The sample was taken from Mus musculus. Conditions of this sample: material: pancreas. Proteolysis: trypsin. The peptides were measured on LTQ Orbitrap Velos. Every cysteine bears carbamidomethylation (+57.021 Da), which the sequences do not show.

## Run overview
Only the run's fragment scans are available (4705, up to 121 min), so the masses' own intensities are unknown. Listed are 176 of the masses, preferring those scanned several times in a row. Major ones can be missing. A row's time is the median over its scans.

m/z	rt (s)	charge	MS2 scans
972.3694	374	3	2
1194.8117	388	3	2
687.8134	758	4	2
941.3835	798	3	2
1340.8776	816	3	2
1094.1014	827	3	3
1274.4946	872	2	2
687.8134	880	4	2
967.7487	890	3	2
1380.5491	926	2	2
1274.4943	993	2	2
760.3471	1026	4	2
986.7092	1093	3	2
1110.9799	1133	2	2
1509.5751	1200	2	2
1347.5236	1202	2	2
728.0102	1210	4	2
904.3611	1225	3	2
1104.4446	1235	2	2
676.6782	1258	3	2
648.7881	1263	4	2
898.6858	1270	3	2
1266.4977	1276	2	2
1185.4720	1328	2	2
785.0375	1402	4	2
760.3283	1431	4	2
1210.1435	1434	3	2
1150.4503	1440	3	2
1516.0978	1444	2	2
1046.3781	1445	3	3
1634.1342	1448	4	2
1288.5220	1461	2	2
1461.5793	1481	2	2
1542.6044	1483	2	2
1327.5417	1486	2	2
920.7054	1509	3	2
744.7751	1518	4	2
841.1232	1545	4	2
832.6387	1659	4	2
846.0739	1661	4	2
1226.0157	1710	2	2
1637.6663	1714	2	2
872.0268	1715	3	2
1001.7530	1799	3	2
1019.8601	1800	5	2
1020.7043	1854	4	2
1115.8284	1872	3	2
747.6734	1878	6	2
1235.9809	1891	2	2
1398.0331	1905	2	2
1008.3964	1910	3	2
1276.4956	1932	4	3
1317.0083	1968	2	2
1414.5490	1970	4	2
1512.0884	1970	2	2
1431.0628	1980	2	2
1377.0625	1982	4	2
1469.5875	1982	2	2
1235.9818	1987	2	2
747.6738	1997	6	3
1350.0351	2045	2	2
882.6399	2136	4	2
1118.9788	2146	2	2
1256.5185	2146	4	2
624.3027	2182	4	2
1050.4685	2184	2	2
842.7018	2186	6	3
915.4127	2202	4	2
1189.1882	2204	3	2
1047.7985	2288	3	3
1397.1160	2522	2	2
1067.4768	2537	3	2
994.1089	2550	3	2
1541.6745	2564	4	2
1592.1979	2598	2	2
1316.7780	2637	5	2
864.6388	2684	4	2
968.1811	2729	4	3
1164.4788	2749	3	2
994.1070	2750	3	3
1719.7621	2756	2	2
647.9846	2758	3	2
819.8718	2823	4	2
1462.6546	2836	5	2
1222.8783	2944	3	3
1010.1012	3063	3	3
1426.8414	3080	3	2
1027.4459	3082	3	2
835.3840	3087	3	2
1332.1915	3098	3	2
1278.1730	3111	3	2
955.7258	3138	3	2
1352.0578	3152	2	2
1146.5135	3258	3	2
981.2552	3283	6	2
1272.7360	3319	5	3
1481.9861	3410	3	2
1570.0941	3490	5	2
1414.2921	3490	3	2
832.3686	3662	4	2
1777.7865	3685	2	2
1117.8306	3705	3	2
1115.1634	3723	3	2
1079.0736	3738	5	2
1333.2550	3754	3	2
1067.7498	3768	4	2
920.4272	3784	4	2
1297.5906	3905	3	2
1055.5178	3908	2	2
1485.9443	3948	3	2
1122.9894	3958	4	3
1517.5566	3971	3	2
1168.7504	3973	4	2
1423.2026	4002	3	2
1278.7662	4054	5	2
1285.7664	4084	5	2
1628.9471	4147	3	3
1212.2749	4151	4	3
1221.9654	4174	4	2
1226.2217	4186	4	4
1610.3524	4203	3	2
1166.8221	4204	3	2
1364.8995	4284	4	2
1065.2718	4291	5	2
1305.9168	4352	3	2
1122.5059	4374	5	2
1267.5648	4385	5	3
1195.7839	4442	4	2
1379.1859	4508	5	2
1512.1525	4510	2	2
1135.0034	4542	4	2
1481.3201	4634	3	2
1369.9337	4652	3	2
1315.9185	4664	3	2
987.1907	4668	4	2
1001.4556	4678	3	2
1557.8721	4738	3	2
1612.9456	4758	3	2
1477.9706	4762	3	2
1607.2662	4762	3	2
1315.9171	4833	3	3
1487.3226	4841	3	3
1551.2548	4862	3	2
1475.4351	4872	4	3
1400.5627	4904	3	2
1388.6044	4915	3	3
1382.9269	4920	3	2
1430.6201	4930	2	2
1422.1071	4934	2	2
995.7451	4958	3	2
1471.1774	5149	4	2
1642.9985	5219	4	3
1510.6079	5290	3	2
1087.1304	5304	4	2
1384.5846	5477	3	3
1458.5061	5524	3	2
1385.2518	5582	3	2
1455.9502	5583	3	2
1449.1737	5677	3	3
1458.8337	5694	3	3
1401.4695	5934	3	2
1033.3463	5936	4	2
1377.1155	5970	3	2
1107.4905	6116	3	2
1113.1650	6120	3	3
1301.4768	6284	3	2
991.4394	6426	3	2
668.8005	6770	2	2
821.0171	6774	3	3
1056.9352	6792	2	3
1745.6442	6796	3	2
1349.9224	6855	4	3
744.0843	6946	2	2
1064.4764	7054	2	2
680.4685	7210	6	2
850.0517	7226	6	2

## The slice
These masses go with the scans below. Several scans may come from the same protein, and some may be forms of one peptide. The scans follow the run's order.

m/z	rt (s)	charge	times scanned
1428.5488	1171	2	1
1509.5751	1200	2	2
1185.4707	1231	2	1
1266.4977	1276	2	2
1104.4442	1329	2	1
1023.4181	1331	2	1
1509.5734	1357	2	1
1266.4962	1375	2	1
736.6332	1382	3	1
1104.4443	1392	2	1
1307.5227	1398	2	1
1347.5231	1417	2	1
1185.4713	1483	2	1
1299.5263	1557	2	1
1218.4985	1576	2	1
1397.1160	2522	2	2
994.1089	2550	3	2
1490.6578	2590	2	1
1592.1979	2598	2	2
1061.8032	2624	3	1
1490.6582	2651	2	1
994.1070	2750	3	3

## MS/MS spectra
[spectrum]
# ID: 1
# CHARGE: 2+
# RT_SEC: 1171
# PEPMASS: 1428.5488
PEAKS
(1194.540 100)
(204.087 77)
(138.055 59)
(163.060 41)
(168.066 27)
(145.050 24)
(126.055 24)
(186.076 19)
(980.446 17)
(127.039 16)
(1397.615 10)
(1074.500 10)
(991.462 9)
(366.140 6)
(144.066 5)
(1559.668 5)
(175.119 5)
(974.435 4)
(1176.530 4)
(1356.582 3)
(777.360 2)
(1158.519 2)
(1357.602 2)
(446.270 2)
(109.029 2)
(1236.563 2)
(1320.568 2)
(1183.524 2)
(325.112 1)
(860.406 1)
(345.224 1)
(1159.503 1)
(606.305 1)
Fragment ions: 1194.540 is Y1 | 204.087 is ox HexNAc | 138.055 is ox HexNAc fragment | 168.066 is ox HexNAc-2H2O | 186.076 is ox HexNAc-H2O | 1397.615 is Y2 | 991.462 is Y0 | 366.140 is ox HexHexNAc | 144.066 is ox HexNAc fragment | 1559.668 is Y3 | 175.119 is y1 | 777.360 is y7 | 446.270 is y4 | 345.224 is y3 | 606.305 is y5
Candidate peptides:
* VDGN[Glycan:HexNAc2Hex9]CTGLR (confidence 0.90)

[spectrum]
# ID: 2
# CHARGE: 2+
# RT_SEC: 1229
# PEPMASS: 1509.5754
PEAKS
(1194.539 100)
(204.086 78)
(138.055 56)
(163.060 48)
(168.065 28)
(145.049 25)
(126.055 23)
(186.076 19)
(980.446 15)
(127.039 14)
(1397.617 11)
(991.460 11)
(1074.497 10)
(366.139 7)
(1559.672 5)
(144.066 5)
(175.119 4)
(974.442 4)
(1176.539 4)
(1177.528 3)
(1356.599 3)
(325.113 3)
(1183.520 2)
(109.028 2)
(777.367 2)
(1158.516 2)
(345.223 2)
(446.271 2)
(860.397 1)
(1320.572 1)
Fragment ions: 1194.539 is Y1 | 204.086 is ox HexNAc | 138.055 is ox HexNAc fragment | 168.065 is ox HexNAc-2H2O | 186.076 is ox HexNAc-H2O | 1397.617 is Y2 | 991.460 is Y0 | 366.139 is ox HexHexNAc | 1559.672 is Y3 | 144.066 is ox HexNAc fragment | 175.119 is y1 | 777.367 is y7 | 345.223 is y3 | 446.271 is y4
Candidate peptides:
* VDGN[Glycan:HexNAc2Hex10]CTGLR (confidence 0.90)

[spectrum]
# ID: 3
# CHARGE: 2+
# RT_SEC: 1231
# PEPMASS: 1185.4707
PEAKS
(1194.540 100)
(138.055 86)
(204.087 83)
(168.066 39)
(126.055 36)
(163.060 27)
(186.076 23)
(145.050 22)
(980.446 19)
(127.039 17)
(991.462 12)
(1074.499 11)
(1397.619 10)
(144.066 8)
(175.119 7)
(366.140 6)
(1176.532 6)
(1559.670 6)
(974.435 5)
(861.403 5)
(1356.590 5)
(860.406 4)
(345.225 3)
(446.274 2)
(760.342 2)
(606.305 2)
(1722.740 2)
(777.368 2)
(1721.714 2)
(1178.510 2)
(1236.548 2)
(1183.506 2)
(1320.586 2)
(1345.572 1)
Fragment ions: 1194.540 is Y1 | 138.055 is ox HexNAc fragment | 204.087 is ox HexNAc | 168.066 is ox HexNAc-2H2O | 186.076 is ox HexNAc-H2O | 991.462 is Y0 | 1397.619 is Y2 | 144.066 is ox HexNAc fragment | 175.119 is y1 | 366.140 is ox HexHexNAc | 1559.670 is Y3 | 345.225 is y3 | 446.274 is y4 | 760.342 is y7-NH3 | 606.305 is y5 | 777.368 is y7 | 1721.714 is Y4
Candidate peptides:
* VDGN[Glycan:HexNAc2Hex6]CTGLR (confidence 0.90)

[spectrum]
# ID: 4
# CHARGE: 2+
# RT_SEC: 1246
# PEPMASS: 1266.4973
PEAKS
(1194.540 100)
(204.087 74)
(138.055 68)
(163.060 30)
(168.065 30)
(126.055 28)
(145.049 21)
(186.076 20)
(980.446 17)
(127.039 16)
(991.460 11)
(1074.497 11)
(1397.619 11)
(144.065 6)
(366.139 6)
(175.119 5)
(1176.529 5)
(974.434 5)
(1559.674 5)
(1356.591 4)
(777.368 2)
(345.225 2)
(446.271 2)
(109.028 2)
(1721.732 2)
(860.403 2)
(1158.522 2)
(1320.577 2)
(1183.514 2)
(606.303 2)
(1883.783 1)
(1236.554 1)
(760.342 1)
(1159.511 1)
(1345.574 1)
Fragment ions: 1194.540 is Y1 | 204.087 is ox HexNAc | 138.055 is ox HexNAc fragment | 168.065 is ox HexNAc-2H2O | 186.076 is ox HexNAc-H2O | 991.460 is Y0 | 1397.619 is Y2 | 144.065 is ox HexNAc fragment | 366.139 is ox HexHexNAc | 175.119 is y1 | 1559.674 is Y3 | 777.368 is y7 | 345.225 is y3 | 446.271 is y4 | 1721.732 is Y4 | 606.303 is y5 | 1883.783 is Y5 | 760.342 is y7-NH3
Candidate peptides:
* VDGN[Glycan:HexNAc2Hex7]CTGLR (confidence 0.90)

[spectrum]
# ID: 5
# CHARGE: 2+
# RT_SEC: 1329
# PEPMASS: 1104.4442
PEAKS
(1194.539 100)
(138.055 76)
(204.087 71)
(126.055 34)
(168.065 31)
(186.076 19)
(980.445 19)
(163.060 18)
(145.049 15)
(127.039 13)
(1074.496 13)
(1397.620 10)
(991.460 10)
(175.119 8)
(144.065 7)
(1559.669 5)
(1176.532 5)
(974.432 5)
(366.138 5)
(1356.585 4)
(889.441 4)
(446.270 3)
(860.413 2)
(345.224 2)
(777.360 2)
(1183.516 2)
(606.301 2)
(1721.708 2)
Fragment ions: 1194.539 is Y1 | 138.055 is ox HexNAc fragment | 204.087 is ox HexNAc | 168.065 is ox HexNAc-2H2O | 186.076 is ox HexNAc-H2O | 1397.620 is Y2 | 991.460 is Y0 | 175.119 is y1 | 144.065 is ox HexNAc fragment | 1559.669 is Y3 | 366.138 is ox HexHexNAc | 446.270 is y4 | 345.224 is y3 | 777.360 is y7 | 606.301 is y5 | 1721.708 is Y4
Candidate peptides:
* VDGN[Glycan:HexNAc2Hex5]CTGLR (confidence 0.90)

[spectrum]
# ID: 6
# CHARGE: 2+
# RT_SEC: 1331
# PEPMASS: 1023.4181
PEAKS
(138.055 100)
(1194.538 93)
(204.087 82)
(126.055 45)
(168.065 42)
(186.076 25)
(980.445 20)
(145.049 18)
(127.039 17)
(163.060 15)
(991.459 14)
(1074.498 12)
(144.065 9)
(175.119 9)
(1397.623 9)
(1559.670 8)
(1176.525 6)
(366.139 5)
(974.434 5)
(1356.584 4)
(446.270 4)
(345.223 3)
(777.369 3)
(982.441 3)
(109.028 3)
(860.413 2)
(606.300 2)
Fragment ions: 138.055 is ox HexNAc fragment | 1194.538 is Y1 | 204.087 is ox HexNAc | 168.065 is ox HexNAc-2H2O | 186.076 is ox HexNAc-H2O | 991.459 is Y0 | 144.065 is ox HexNAc fragment | 175.119 is y1 | 1397.623 is Y2 | 1559.670 is Y3 | 366.139 is ox HexHexNAc | 446.270 is y4 | 345.223 is y3 | 777.369 is y7 | 606.300 is y5
Candidate peptides:
* VDGN[Glycan:HexNAc2Hex4]CTGLR (confidence 0.90)

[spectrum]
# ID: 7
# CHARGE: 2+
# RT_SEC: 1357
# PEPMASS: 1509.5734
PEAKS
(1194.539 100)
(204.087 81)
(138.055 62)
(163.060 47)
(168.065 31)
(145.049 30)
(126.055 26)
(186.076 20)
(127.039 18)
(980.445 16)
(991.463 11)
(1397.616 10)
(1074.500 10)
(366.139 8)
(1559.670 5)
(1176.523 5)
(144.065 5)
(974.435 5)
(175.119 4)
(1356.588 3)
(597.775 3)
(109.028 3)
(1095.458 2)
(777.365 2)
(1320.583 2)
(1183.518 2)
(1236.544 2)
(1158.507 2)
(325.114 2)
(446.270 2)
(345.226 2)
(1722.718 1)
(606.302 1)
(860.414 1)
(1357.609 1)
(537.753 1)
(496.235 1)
Fragment ions: 1194.539 is Y1 | 204.087 is ox HexNAc | 138.055 is ox HexNAc fragment | 168.065 is ox HexNAc-2H2O | 186.076 is ox HexNAc-H2O | 991.463 is Y0 | 1397.616 is Y2 | 366.139 is ox HexHexNAc | 1559.670 is Y3 | 144.065 is ox HexNAc fragment | 175.119 is y1 | 597.775 is Y1++ | 777.365 is y7 | 446.270 is y4 | 345.226 is y3 | 606.302 is y5 | 496.235 is Y0++
Candidate peptides:
* VDGN[Glycan:HexNAc2Hex10]CTGLR (confidence 0.90)

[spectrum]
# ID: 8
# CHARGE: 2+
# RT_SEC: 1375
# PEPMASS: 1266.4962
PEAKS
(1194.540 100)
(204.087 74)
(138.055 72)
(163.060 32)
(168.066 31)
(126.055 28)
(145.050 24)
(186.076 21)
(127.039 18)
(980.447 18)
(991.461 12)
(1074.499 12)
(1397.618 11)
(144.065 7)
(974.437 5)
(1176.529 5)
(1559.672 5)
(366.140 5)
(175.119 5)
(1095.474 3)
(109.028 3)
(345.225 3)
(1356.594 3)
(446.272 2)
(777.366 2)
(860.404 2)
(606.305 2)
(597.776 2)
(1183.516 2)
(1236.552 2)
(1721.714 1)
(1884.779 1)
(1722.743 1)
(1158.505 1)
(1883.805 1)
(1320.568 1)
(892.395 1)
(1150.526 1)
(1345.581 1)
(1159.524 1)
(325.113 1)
Fragment ions: 1194.540 is Y1 | 204.087 is ox HexNAc | 138.055 is ox HexNAc fragment | 168.066 is ox HexNAc-2H2O | 186.076 is ox HexNAc-H2O | 991.461 is Y0 | 1397.618 is Y2 | 144.065 is ox HexNAc fragment | 1559.672 is Y3 | 366.140 is ox HexHexNAc | 175.119 is y1 | 345.225 is y3 | 446.272 is y4 | 777.366 is y7 | 606.305 is y5 | 597.776 is Y1++ | 1721.714 is Y4 | 892.395 is y8
Candidate peptides:
* VDGN[Glycan:HexNAc2Hex7]CTGLR (confidence 0.90)

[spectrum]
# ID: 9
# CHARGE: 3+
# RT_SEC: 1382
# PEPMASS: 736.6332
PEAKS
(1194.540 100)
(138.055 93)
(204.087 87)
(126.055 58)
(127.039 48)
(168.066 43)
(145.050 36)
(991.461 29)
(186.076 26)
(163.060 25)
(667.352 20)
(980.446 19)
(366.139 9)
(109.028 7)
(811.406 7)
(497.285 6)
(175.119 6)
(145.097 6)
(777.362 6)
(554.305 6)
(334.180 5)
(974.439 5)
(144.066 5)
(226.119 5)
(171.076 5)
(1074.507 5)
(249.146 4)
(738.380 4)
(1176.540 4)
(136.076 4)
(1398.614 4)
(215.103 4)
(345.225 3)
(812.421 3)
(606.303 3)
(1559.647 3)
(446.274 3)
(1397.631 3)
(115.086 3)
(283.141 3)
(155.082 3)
Fragment ions: 1194.540 is Y1 | 138.055 is ox HexNAc fragment | 204.087 is ox HexNAc | 168.066 is ox HexNAc-2H2O | 991.461 is Y0 | 186.076 is ox HexNAc-H2O | 366.139 is ox HexHexNAc | 175.119 is y1 | 777.362 is y7 | 144.066 is ox HexNAc fragment | 215.103 is b2 | 345.225 is y3 | 606.303 is y5 | 446.274 is y4 | 1397.631 is Y2
Candidate peptides:
* VDGN[Glycan:HexNAc2Hex5]CTGLR (confidence 0.90)

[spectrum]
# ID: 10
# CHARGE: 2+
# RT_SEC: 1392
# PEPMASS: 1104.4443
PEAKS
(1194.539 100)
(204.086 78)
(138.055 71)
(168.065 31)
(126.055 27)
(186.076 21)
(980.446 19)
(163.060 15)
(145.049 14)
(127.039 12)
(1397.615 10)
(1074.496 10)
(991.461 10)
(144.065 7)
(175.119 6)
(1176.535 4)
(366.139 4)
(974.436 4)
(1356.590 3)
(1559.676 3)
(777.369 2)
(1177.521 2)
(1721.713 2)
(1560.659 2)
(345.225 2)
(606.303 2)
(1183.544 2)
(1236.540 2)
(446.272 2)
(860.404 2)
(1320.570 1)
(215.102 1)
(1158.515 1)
Fragment ions: 1194.539 is Y1 | 204.086 is ox HexNAc | 138.055 is ox HexNAc fragment | 168.065 is ox HexNAc-2H2O | 186.076 is ox HexNAc-H2O | 1397.615 is Y2 | 991.461 is Y0 | 144.065 is ox HexNAc fragment | 175.119 is y1 | 366.139 is ox HexHexNAc | 1559.676 is Y3 | 777.369 is y7 | 1721.713 is Y4 | 345.225 is y3 | 606.303 is y5 | 446.272 is y4 | 215.102 is b2
Candidate peptides:
* VDGN[Glycan:HexNAc2Hex5]CTGLR (confidence 0.90)

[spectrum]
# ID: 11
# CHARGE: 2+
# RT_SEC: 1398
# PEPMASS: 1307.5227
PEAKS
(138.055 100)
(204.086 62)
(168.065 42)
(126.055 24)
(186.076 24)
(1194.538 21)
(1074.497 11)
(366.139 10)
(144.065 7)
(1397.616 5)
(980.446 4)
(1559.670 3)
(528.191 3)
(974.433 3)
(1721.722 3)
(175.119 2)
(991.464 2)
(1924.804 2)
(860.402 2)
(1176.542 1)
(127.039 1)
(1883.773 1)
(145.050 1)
Fragment ions: none
Candidate peptides: unidentified

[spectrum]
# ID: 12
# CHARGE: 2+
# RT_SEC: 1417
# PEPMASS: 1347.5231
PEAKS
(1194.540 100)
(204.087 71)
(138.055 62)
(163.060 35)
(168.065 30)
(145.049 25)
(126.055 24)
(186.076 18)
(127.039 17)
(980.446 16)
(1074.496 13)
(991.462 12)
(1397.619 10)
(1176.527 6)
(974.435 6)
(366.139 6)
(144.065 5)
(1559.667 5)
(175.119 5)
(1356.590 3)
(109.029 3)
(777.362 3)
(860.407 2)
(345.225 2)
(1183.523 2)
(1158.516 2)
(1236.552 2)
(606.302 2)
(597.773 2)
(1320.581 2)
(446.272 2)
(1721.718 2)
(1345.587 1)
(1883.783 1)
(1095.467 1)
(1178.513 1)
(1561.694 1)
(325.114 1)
Fragment ions: 1194.540 is Y1 | 204.087 is ox HexNAc | 138.055 is ox HexNAc fragment | 168.065 is ox HexNAc-2H2O | 186.076 is ox HexNAc-H2O | 991.462 is Y0 | 1397.619 is Y2 | 366.139 is ox HexHexNAc | 144.065 is ox HexNAc fragment | 1559.667 is Y3 | 175.119 is y1 | 777.362 is y7 | 345.225 is y3 | 606.302 is y5 | 597.773 is Y1++ | 446.272 is y4 | 1721.718 is Y4 | 1883.783 is Y5
Candidate peptides:
* VDGN[Glycan:HexNAc2Hex8]CTGLR (confidence 0.90)

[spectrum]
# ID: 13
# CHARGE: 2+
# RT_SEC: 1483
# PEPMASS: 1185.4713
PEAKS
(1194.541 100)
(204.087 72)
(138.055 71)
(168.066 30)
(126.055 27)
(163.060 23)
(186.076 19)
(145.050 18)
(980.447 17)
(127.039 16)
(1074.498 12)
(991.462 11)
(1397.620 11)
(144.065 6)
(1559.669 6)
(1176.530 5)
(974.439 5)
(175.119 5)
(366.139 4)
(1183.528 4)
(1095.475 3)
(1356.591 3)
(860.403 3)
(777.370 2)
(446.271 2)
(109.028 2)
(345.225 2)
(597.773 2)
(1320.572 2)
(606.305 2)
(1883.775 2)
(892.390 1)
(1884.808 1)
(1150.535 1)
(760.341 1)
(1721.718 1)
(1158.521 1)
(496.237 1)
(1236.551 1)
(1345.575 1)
Fragment ions: 1194.541 is Y1 | 204.087 is ox HexNAc | 138.055 is ox HexNAc fragment | 168.066 is ox HexNAc-2H2O | 186.076 is ox HexNAc-H2O | 991.462 is Y0 | 1397.620 is Y2 | 144.065 is ox HexNAc fragment | 1559.669 is Y3 | 175.119 is y1 | 366.139 is ox HexHexNAc | 777.370 is y7 | 446.271 is y4 | 345.225 is y3 | 597.773 is Y1++ | 606.305 is y5 | 1883.775 is Y5 | 892.390 is y8 | 760.341 is y7-NH3 | 1721.718 is Y4 | 496.237 is Y0++
Candidate peptides:
* VDGN[Glycan:HexNAc2Hex6]CTGLR (confidence 0.90)

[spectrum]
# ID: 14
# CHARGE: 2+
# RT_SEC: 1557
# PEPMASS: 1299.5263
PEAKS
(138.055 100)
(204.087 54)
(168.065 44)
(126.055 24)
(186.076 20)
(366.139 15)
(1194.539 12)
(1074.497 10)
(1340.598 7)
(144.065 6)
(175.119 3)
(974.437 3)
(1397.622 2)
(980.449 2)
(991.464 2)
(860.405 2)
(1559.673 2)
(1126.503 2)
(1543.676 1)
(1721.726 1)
Fragment ions: none
Candidate peptides: no confident match

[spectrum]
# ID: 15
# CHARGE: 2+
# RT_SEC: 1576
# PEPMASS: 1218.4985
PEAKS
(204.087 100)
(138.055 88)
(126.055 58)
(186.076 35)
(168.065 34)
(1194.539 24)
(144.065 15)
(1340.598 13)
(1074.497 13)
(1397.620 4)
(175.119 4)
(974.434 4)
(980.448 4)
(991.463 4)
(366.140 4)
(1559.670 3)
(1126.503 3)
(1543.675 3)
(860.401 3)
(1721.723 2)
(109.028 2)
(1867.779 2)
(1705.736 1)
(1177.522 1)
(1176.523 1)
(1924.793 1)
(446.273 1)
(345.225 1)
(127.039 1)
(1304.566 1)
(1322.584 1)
Fragment ions: 204.087 is ox HexNAc | 138.055 is ox HexNAc fragment | 186.076 is ox HexNAc-H2O | 168.065 is ox HexNAc-2H2O | 1194.539 is Y1 | 144.065 is ox HexNAc fragment | 1340.598 is Y1+Fuc | 1397.620 is Y2 | 175.119 is y1 | 991.463 is Y0 | 366.140 is ox HexHexNAc | 1559.670 is Y3 | 1543.675 is Y2+Fuc | 1721.723 is Y4 | 446.273 is y4 | 345.225 is y3
Candidate peptides:
* VDGN[Glycan:HexNAc4Hex3Fuc1]CTGLR (confidence 0.90)

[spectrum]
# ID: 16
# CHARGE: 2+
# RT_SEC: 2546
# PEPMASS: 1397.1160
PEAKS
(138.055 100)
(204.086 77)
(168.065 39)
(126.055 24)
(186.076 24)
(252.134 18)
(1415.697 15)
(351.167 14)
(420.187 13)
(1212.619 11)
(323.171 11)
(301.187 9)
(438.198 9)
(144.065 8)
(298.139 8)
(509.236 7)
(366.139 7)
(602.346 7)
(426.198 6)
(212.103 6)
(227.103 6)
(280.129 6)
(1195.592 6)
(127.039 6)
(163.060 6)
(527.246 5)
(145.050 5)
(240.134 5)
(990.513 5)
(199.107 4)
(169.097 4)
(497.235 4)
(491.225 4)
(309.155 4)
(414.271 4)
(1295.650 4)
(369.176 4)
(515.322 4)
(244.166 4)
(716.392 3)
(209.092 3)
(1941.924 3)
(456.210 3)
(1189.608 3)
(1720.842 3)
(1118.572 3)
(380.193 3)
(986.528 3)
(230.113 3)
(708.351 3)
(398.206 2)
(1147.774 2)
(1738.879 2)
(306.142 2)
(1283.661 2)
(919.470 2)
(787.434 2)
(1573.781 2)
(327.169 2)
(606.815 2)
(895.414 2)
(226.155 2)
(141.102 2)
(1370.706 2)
Fragment ions: 138.055 is ox HexNAc fragment | 204.086 is ox HexNAc | 168.065 is ox HexNAc-2H2O | 186.076 is ox HexNAc-H2O | 351.167 is b4-H2O | 1212.619 is y12 | 301.187 is y3 | 438.198 is b5-H2O | 144.065 is ox HexNAc fragment | 298.139 is b3 | 509.236 is b6-H2O | 366.139 is ox HexHexNAc | 602.346 is y6 | 426.198 is internal PEAQ | 212.103 is internal AAS-H2O | 227.103 is b2 | 280.129 is b3-H2O | 1195.592 is y12-NH3 | 527.246 is b6 | 240.134 is internal PAA | 199.107 is a2 | 169.097 is internal PA | 497.235 is internal PEAQA | 414.271 is y4 | 369.176 is b4 | 515.322 is y5 | 244.166 is y2 | 716.392 is y7 | 209.092 is b2-H2O | 1941.924 is Y1 | 456.210 is b5 | 986.528 is y10 | 230.113 is internal AAS | 398.206 is internal PAASA | 1738.879 is Y0 | 1283.661 is y13 | 787.434 is y8 | 327.169 is internal PAAS | 606.815 is y12++ | 226.155 is y2-H2O | 141.102 is internal PA-CO | 1370.706 is y14
Candidate peptides:
* EPAASAPEAQAN[Glycan:HexNAc2Hex4]STLGPK (confidence 0.90)

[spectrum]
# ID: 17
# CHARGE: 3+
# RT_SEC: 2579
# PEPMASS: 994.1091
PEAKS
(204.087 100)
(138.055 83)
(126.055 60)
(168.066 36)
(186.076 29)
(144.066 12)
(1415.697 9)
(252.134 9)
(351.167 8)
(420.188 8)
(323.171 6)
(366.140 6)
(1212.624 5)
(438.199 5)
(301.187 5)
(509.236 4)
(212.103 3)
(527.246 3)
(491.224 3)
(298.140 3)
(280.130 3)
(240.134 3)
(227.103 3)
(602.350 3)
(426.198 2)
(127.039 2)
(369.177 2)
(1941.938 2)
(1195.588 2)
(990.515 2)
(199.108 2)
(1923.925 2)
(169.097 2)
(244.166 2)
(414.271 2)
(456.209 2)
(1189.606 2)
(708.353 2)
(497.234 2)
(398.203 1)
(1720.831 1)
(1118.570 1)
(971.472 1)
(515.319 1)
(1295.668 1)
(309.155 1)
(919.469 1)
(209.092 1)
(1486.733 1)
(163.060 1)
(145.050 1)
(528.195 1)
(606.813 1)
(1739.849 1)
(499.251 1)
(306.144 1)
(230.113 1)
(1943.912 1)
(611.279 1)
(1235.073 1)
Fragment ions: 204.087 is ox HexNAc | 138.055 is ox HexNAc fragment | 168.066 is ox HexNAc-2H2O | 186.076 is ox HexNAc-H2O | 144.066 is ox HexNAc fragment | 351.167 is b4-H2O | 366.140 is ox HexHexNAc | 1212.624 is y12 | 438.199 is b5-H2O | 301.187 is y3 | 509.236 is b6-H2O | 212.103 is internal AAS-H2O | 527.246 is b6 | 298.140 is b3 | 280.130 is b3-H2O | 240.134 is internal PAA | 227.103 is b2 | 602.350 is y6 | 426.198 is internal PEAQ | 369.177 is b4 | 1941.938 is Y1 | 1195.588 is y12-NH3 | 199.108 is a2 | 169.097 is internal PA | 244.166 is y2 | 414.271 is y4 | 456.209 is b5 | 497.234 is internal PEAQA | 398.203 is internal PAASA | 971.472 is Y1++ | 515.319 is y5 | 209.092 is b2-H2O | 528.195 is ox Hex2HexNAc | 606.813 is y12++ | 499.251 is a6 | 230.113 is internal AAS | 611.279 is internal PEAQAN | 1235.073 is Y4++
Candidate peptides:
* EPAASAPEAQANSTLGPK with an N-glycan of about 1241 Da, composition not settled (confidence 0.90)

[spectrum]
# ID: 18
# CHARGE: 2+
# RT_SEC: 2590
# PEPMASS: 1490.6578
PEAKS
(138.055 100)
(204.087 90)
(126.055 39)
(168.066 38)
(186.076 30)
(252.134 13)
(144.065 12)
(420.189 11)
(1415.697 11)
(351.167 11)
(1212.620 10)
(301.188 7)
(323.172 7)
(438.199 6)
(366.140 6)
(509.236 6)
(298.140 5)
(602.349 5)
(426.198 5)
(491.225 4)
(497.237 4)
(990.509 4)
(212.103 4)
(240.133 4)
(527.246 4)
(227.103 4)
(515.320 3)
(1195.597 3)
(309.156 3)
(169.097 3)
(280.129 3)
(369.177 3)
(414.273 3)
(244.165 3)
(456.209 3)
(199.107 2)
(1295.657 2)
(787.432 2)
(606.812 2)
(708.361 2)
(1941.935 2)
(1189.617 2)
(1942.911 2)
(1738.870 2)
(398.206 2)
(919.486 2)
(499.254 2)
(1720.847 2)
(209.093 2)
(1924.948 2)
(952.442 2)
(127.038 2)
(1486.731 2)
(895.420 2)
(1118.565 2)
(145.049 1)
Fragment ions: 138.055 is ox HexNAc fragment | 204.087 is ox HexNAc | 168.066 is ox HexNAc-2H2O | 186.076 is ox HexNAc-H2O | 144.065 is ox HexNAc fragment | 351.167 is b4-H2O | 1212.620 is y12 | 301.188 is y3 | 438.199 is b5-H2O | 366.140 is ox HexHexNAc | 509.236 is b6-H2O | 298.140 is b3 | 602.349 is y6 | 426.198 is internal PEAQ | 497.237 is internal PEAQA | 240.133 is internal PAA | 527.246 is b6 | 227.103 is b2 | 515.320 is y5 | 1195.597 is y12-NH3 | 169.097 is internal PA | 280.129 is b3-H2O | 369.177 is b4 | 414.273 is y4 | 244.165 is y2 | 456.209 is b5 | 199.107 is a2 | 787.432 is y8 | 606.812 is y12++ | 1941.935 is Y1 | 1738.870 is Y0 | 398.206 is internal PAASA | 499.254 is a6 | 209.093 is b2-H2O | 952.442 is b10
Candidate peptides:
* EPAASAPEAQANSTLGPK with an N-glycan of about 1241 Da, composition not settled (confidence 0.90)

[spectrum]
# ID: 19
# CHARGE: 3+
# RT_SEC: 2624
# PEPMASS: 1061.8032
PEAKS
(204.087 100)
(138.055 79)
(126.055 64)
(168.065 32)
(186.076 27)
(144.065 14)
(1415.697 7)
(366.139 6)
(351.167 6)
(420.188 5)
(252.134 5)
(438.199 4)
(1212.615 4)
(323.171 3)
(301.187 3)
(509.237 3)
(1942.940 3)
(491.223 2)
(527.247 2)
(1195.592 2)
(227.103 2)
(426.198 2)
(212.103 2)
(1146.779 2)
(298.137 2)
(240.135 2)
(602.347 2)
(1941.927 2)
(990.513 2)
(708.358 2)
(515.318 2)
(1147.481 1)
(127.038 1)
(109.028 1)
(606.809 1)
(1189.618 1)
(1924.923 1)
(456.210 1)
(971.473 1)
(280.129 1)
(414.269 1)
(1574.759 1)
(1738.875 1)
Fragment ions: 204.087 is ox HexNAc | 138.055 is ox HexNAc fragment | 168.065 is ox HexNAc-2H2O | 186.076 is ox HexNAc-H2O | 144.065 is ox HexNAc fragment | 366.139 is ox HexHexNAc | 351.167 is b4-H2O | 438.199 is b5-H2O | 1212.615 is y12 | 301.187 is y3 | 509.237 is b6-H2O | 1942.940 is Y1 M+1 | 527.247 is b6 | 1195.592 is y12-NH3 | 227.103 is b2 | 426.198 is internal PEAQ | 298.137 is b3 | 240.135 is internal PAA | 602.347 is y6 | 1941.927 is Y1 | 515.318 is y5 | 606.809 is y12++ | 456.210 is b5 | 971.473 is Y1++ | 280.129 is b3-H2O | 414.269 is y4 | 1574.759 is b17-H2O | 1738.875 is Y0
Candidate peptides:
* EPAASAPEAQANSTLGPK with an N-glycan of about 1445 Da, composition not settled (confidence 0.90)

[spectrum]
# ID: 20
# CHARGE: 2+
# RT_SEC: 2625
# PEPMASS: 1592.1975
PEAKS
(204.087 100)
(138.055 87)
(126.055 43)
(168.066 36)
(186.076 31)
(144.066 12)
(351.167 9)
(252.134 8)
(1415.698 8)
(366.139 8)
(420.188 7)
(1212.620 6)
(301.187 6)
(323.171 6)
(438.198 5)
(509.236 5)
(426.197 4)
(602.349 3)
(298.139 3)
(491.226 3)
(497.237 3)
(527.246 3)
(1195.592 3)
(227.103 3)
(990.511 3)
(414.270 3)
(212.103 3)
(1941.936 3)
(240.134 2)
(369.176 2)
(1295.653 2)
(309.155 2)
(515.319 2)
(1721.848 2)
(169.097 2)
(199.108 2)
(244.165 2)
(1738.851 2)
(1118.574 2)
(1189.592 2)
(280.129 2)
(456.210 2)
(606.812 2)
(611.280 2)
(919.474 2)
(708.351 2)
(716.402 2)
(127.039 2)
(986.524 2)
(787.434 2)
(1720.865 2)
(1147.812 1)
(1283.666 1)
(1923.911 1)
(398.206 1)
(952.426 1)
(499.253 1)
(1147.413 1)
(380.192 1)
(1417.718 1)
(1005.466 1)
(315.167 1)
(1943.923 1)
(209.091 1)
Fragment ions: 204.087 is ox HexNAc | 138.055 is ox HexNAc fragment | 168.066 is ox HexNAc-2H2O | 186.076 is ox HexNAc-H2O | 144.066 is ox HexNAc fragment | 351.167 is b4-H2O | 366.139 is ox HexHexNAc | 1212.620 is y12 | 301.187 is y3 | 438.198 is b5-H2O | 509.236 is b6-H2O | 426.197 is internal PEAQ | 602.349 is y6 | 298.139 is b3 | 497.237 is internal PEAQA | 527.246 is b6 | 1195.592 is y12-NH3 | 227.103 is b2 | 414.270 is y4 | 1941.936 is Y1 | 240.134 is internal PAA | 369.176 is b4 | 515.319 is y5 | 169.097 is internal PA | 199.108 is a2 | 244.165 is y2 | 1738.851 is Y0 | 280.129 is b3-H2O | 456.210 is b5 | 606.812 is y12++ | 611.280 is internal PEAQAN | 986.524 is y10 | 787.434 is y8 | 1283.666 is y13 | 952.426 is b10 | 499.253 is a6 | 1005.466 is b11-H2O | 209.091 is b2-H2O
Candidate peptides:
* EPAASAPEAQANSTLGPK carrying about 1445 Da of N-glycan of unsettled composition (confidence 0.90)

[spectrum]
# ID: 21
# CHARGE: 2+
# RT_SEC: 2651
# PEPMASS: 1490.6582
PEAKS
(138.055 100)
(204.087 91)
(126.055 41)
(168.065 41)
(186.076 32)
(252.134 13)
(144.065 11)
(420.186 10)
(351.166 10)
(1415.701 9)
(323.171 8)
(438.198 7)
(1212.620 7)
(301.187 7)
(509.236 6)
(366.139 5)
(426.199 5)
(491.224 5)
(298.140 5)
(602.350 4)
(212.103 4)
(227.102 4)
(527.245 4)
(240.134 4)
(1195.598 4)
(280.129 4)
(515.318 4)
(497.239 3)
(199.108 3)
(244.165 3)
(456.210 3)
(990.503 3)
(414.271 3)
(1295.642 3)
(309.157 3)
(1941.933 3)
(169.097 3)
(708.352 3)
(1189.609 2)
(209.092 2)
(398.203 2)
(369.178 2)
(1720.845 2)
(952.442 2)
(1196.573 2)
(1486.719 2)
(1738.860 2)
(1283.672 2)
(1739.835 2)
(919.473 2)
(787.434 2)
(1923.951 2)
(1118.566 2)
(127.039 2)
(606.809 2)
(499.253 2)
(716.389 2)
Fragment ions: 138.055 is ox HexNAc fragment | 204.087 is ox HexNAc | 168.065 is ox HexNAc-2H2O | 186.076 is ox HexNAc-H2O | 144.065 is ox HexNAc fragment | 351.166 is b4-H2O | 438.198 is b5-H2O | 1212.620 is y12 | 301.187 is y3 | 509.236 is b6-H2O | 366.139 is ox HexHexNAc | 426.199 is internal PEAQ | 298.140 is b3 | 602.350 is y6 | 227.102 is b2 | 527.245 is b6 | 240.134 is internal PAA | 1195.598 is y12-NH3 | 280.129 is b3-H2O | 515.318 is y5 | 497.239 is internal PEAQA | 199.108 is a2 | 244.165 is y2 | 456.210 is b5 | 414.271 is y4 | 1941.933 is Y1 | 169.097 is internal PA | 209.092 is b2-H2O | 398.203 is internal PAASA | 369.178 is b4 | 952.442 is b10 | 1738.860 is Y0 | 787.434 is y8 | 606.809 is y12++ | 499.253 is a6 | 716.389 is y7
Candidate peptides:
* EPAASAPEAQANSTLGPK with an N-glycan of about 1241 Da, composition not settled (confidence 0.90)

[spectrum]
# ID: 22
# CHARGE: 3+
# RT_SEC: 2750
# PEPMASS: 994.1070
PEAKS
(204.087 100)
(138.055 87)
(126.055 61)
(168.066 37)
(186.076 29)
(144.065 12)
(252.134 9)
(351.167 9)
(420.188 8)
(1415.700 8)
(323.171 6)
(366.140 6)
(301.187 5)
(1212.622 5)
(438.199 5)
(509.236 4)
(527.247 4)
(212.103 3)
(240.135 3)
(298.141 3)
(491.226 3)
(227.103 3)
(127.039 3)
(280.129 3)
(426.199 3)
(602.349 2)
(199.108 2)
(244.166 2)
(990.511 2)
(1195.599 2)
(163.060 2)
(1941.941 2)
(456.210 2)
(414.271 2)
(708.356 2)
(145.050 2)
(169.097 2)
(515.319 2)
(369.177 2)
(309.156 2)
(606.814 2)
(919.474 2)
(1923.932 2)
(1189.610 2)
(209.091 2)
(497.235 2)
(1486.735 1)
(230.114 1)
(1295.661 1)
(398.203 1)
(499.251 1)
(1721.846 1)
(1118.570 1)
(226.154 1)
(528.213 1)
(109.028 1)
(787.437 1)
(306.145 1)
Fragment ions: none
Candidate peptides: not identified

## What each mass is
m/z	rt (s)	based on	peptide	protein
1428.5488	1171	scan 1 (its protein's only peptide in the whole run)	VDGN[Glycan:HexNAc2Hex9]CTGLR	Amy2a5 (rests on one peptide)
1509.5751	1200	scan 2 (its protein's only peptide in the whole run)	VDGN[Glycan:HexNAc2Hex10]CTGLR	Amy2a5 (rests on one peptide)
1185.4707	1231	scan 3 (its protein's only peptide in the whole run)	VDGN[Glycan:HexNAc2Hex6]CTGLR	Amy2a5 (rests on one peptide)
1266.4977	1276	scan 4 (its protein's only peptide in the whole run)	VDGN[Glycan:HexNAc2Hex7]CTGLR	Amy2a5 (rests on one peptide)
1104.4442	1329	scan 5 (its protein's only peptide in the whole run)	VDGN[Glycan:HexNAc2Hex5]CTGLR	Amy2a5 (rests on one peptide)
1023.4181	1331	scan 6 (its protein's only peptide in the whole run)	VDGN[Glycan:HexNAc2Hex4]CTGLR	Amy2a5 (rests on one peptide)
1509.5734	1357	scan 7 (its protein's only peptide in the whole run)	VDGN[Glycan:HexNAc2Hex10]CTGLR	Amy2a5 (rests on one peptide)
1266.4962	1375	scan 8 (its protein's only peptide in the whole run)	VDGN[Glycan:HexNAc2Hex7]CTGLR	Amy2a5 (rests on one peptide)
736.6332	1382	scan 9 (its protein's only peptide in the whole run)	VDGN[Glycan:HexNAc2Hex5]CTGLR	Amy2a5 (rests on one peptide)
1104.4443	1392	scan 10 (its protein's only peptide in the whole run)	VDGN[Glycan:HexNAc2Hex5]CTGLR	Amy2a5 (rests on one peptide)
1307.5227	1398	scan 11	unknown	-
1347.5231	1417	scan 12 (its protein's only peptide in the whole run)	VDGN[Glycan:HexNAc2Hex8]CTGLR	Amy2a5 (rests on one peptide)
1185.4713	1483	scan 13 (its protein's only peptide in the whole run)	VDGN[Glycan:HexNAc2Hex6]CTGLR	Amy2a5 (rests on one peptide)
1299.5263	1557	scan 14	unknown	-
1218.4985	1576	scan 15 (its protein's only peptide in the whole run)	VDGN[Glycan:HexNAc4Hex3Fuc1]CTGLR	Amy2a5 (rests on one peptide)
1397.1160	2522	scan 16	EPAASAPEAQAN[Glycan:HexNAc2Hex4]STLGPK	Pdia2
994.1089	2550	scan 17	EPAASAPEAQANSTLGPK, glycosylated (about 1241 Da of glycan, composition uncertain)	Pdia2
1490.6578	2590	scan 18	EPAASAPEAQANSTLGPK with an N-glycan of about 1241 Da, composition not settled	Pdia2
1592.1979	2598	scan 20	EPAASAPEAQANSTLGPK plus an N-glycan near 1445 Da; its composition is open	Pdia2
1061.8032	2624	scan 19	EPAASAPEAQANSTLGPK with an N-glycan of about 1445 Da, composition not settled	Pdia2
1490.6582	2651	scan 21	EPAASAPEAQANSTLGPK carrying about 1241 Da of N-glycan of unsettled composition	Pdia2
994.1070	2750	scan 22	unknown	-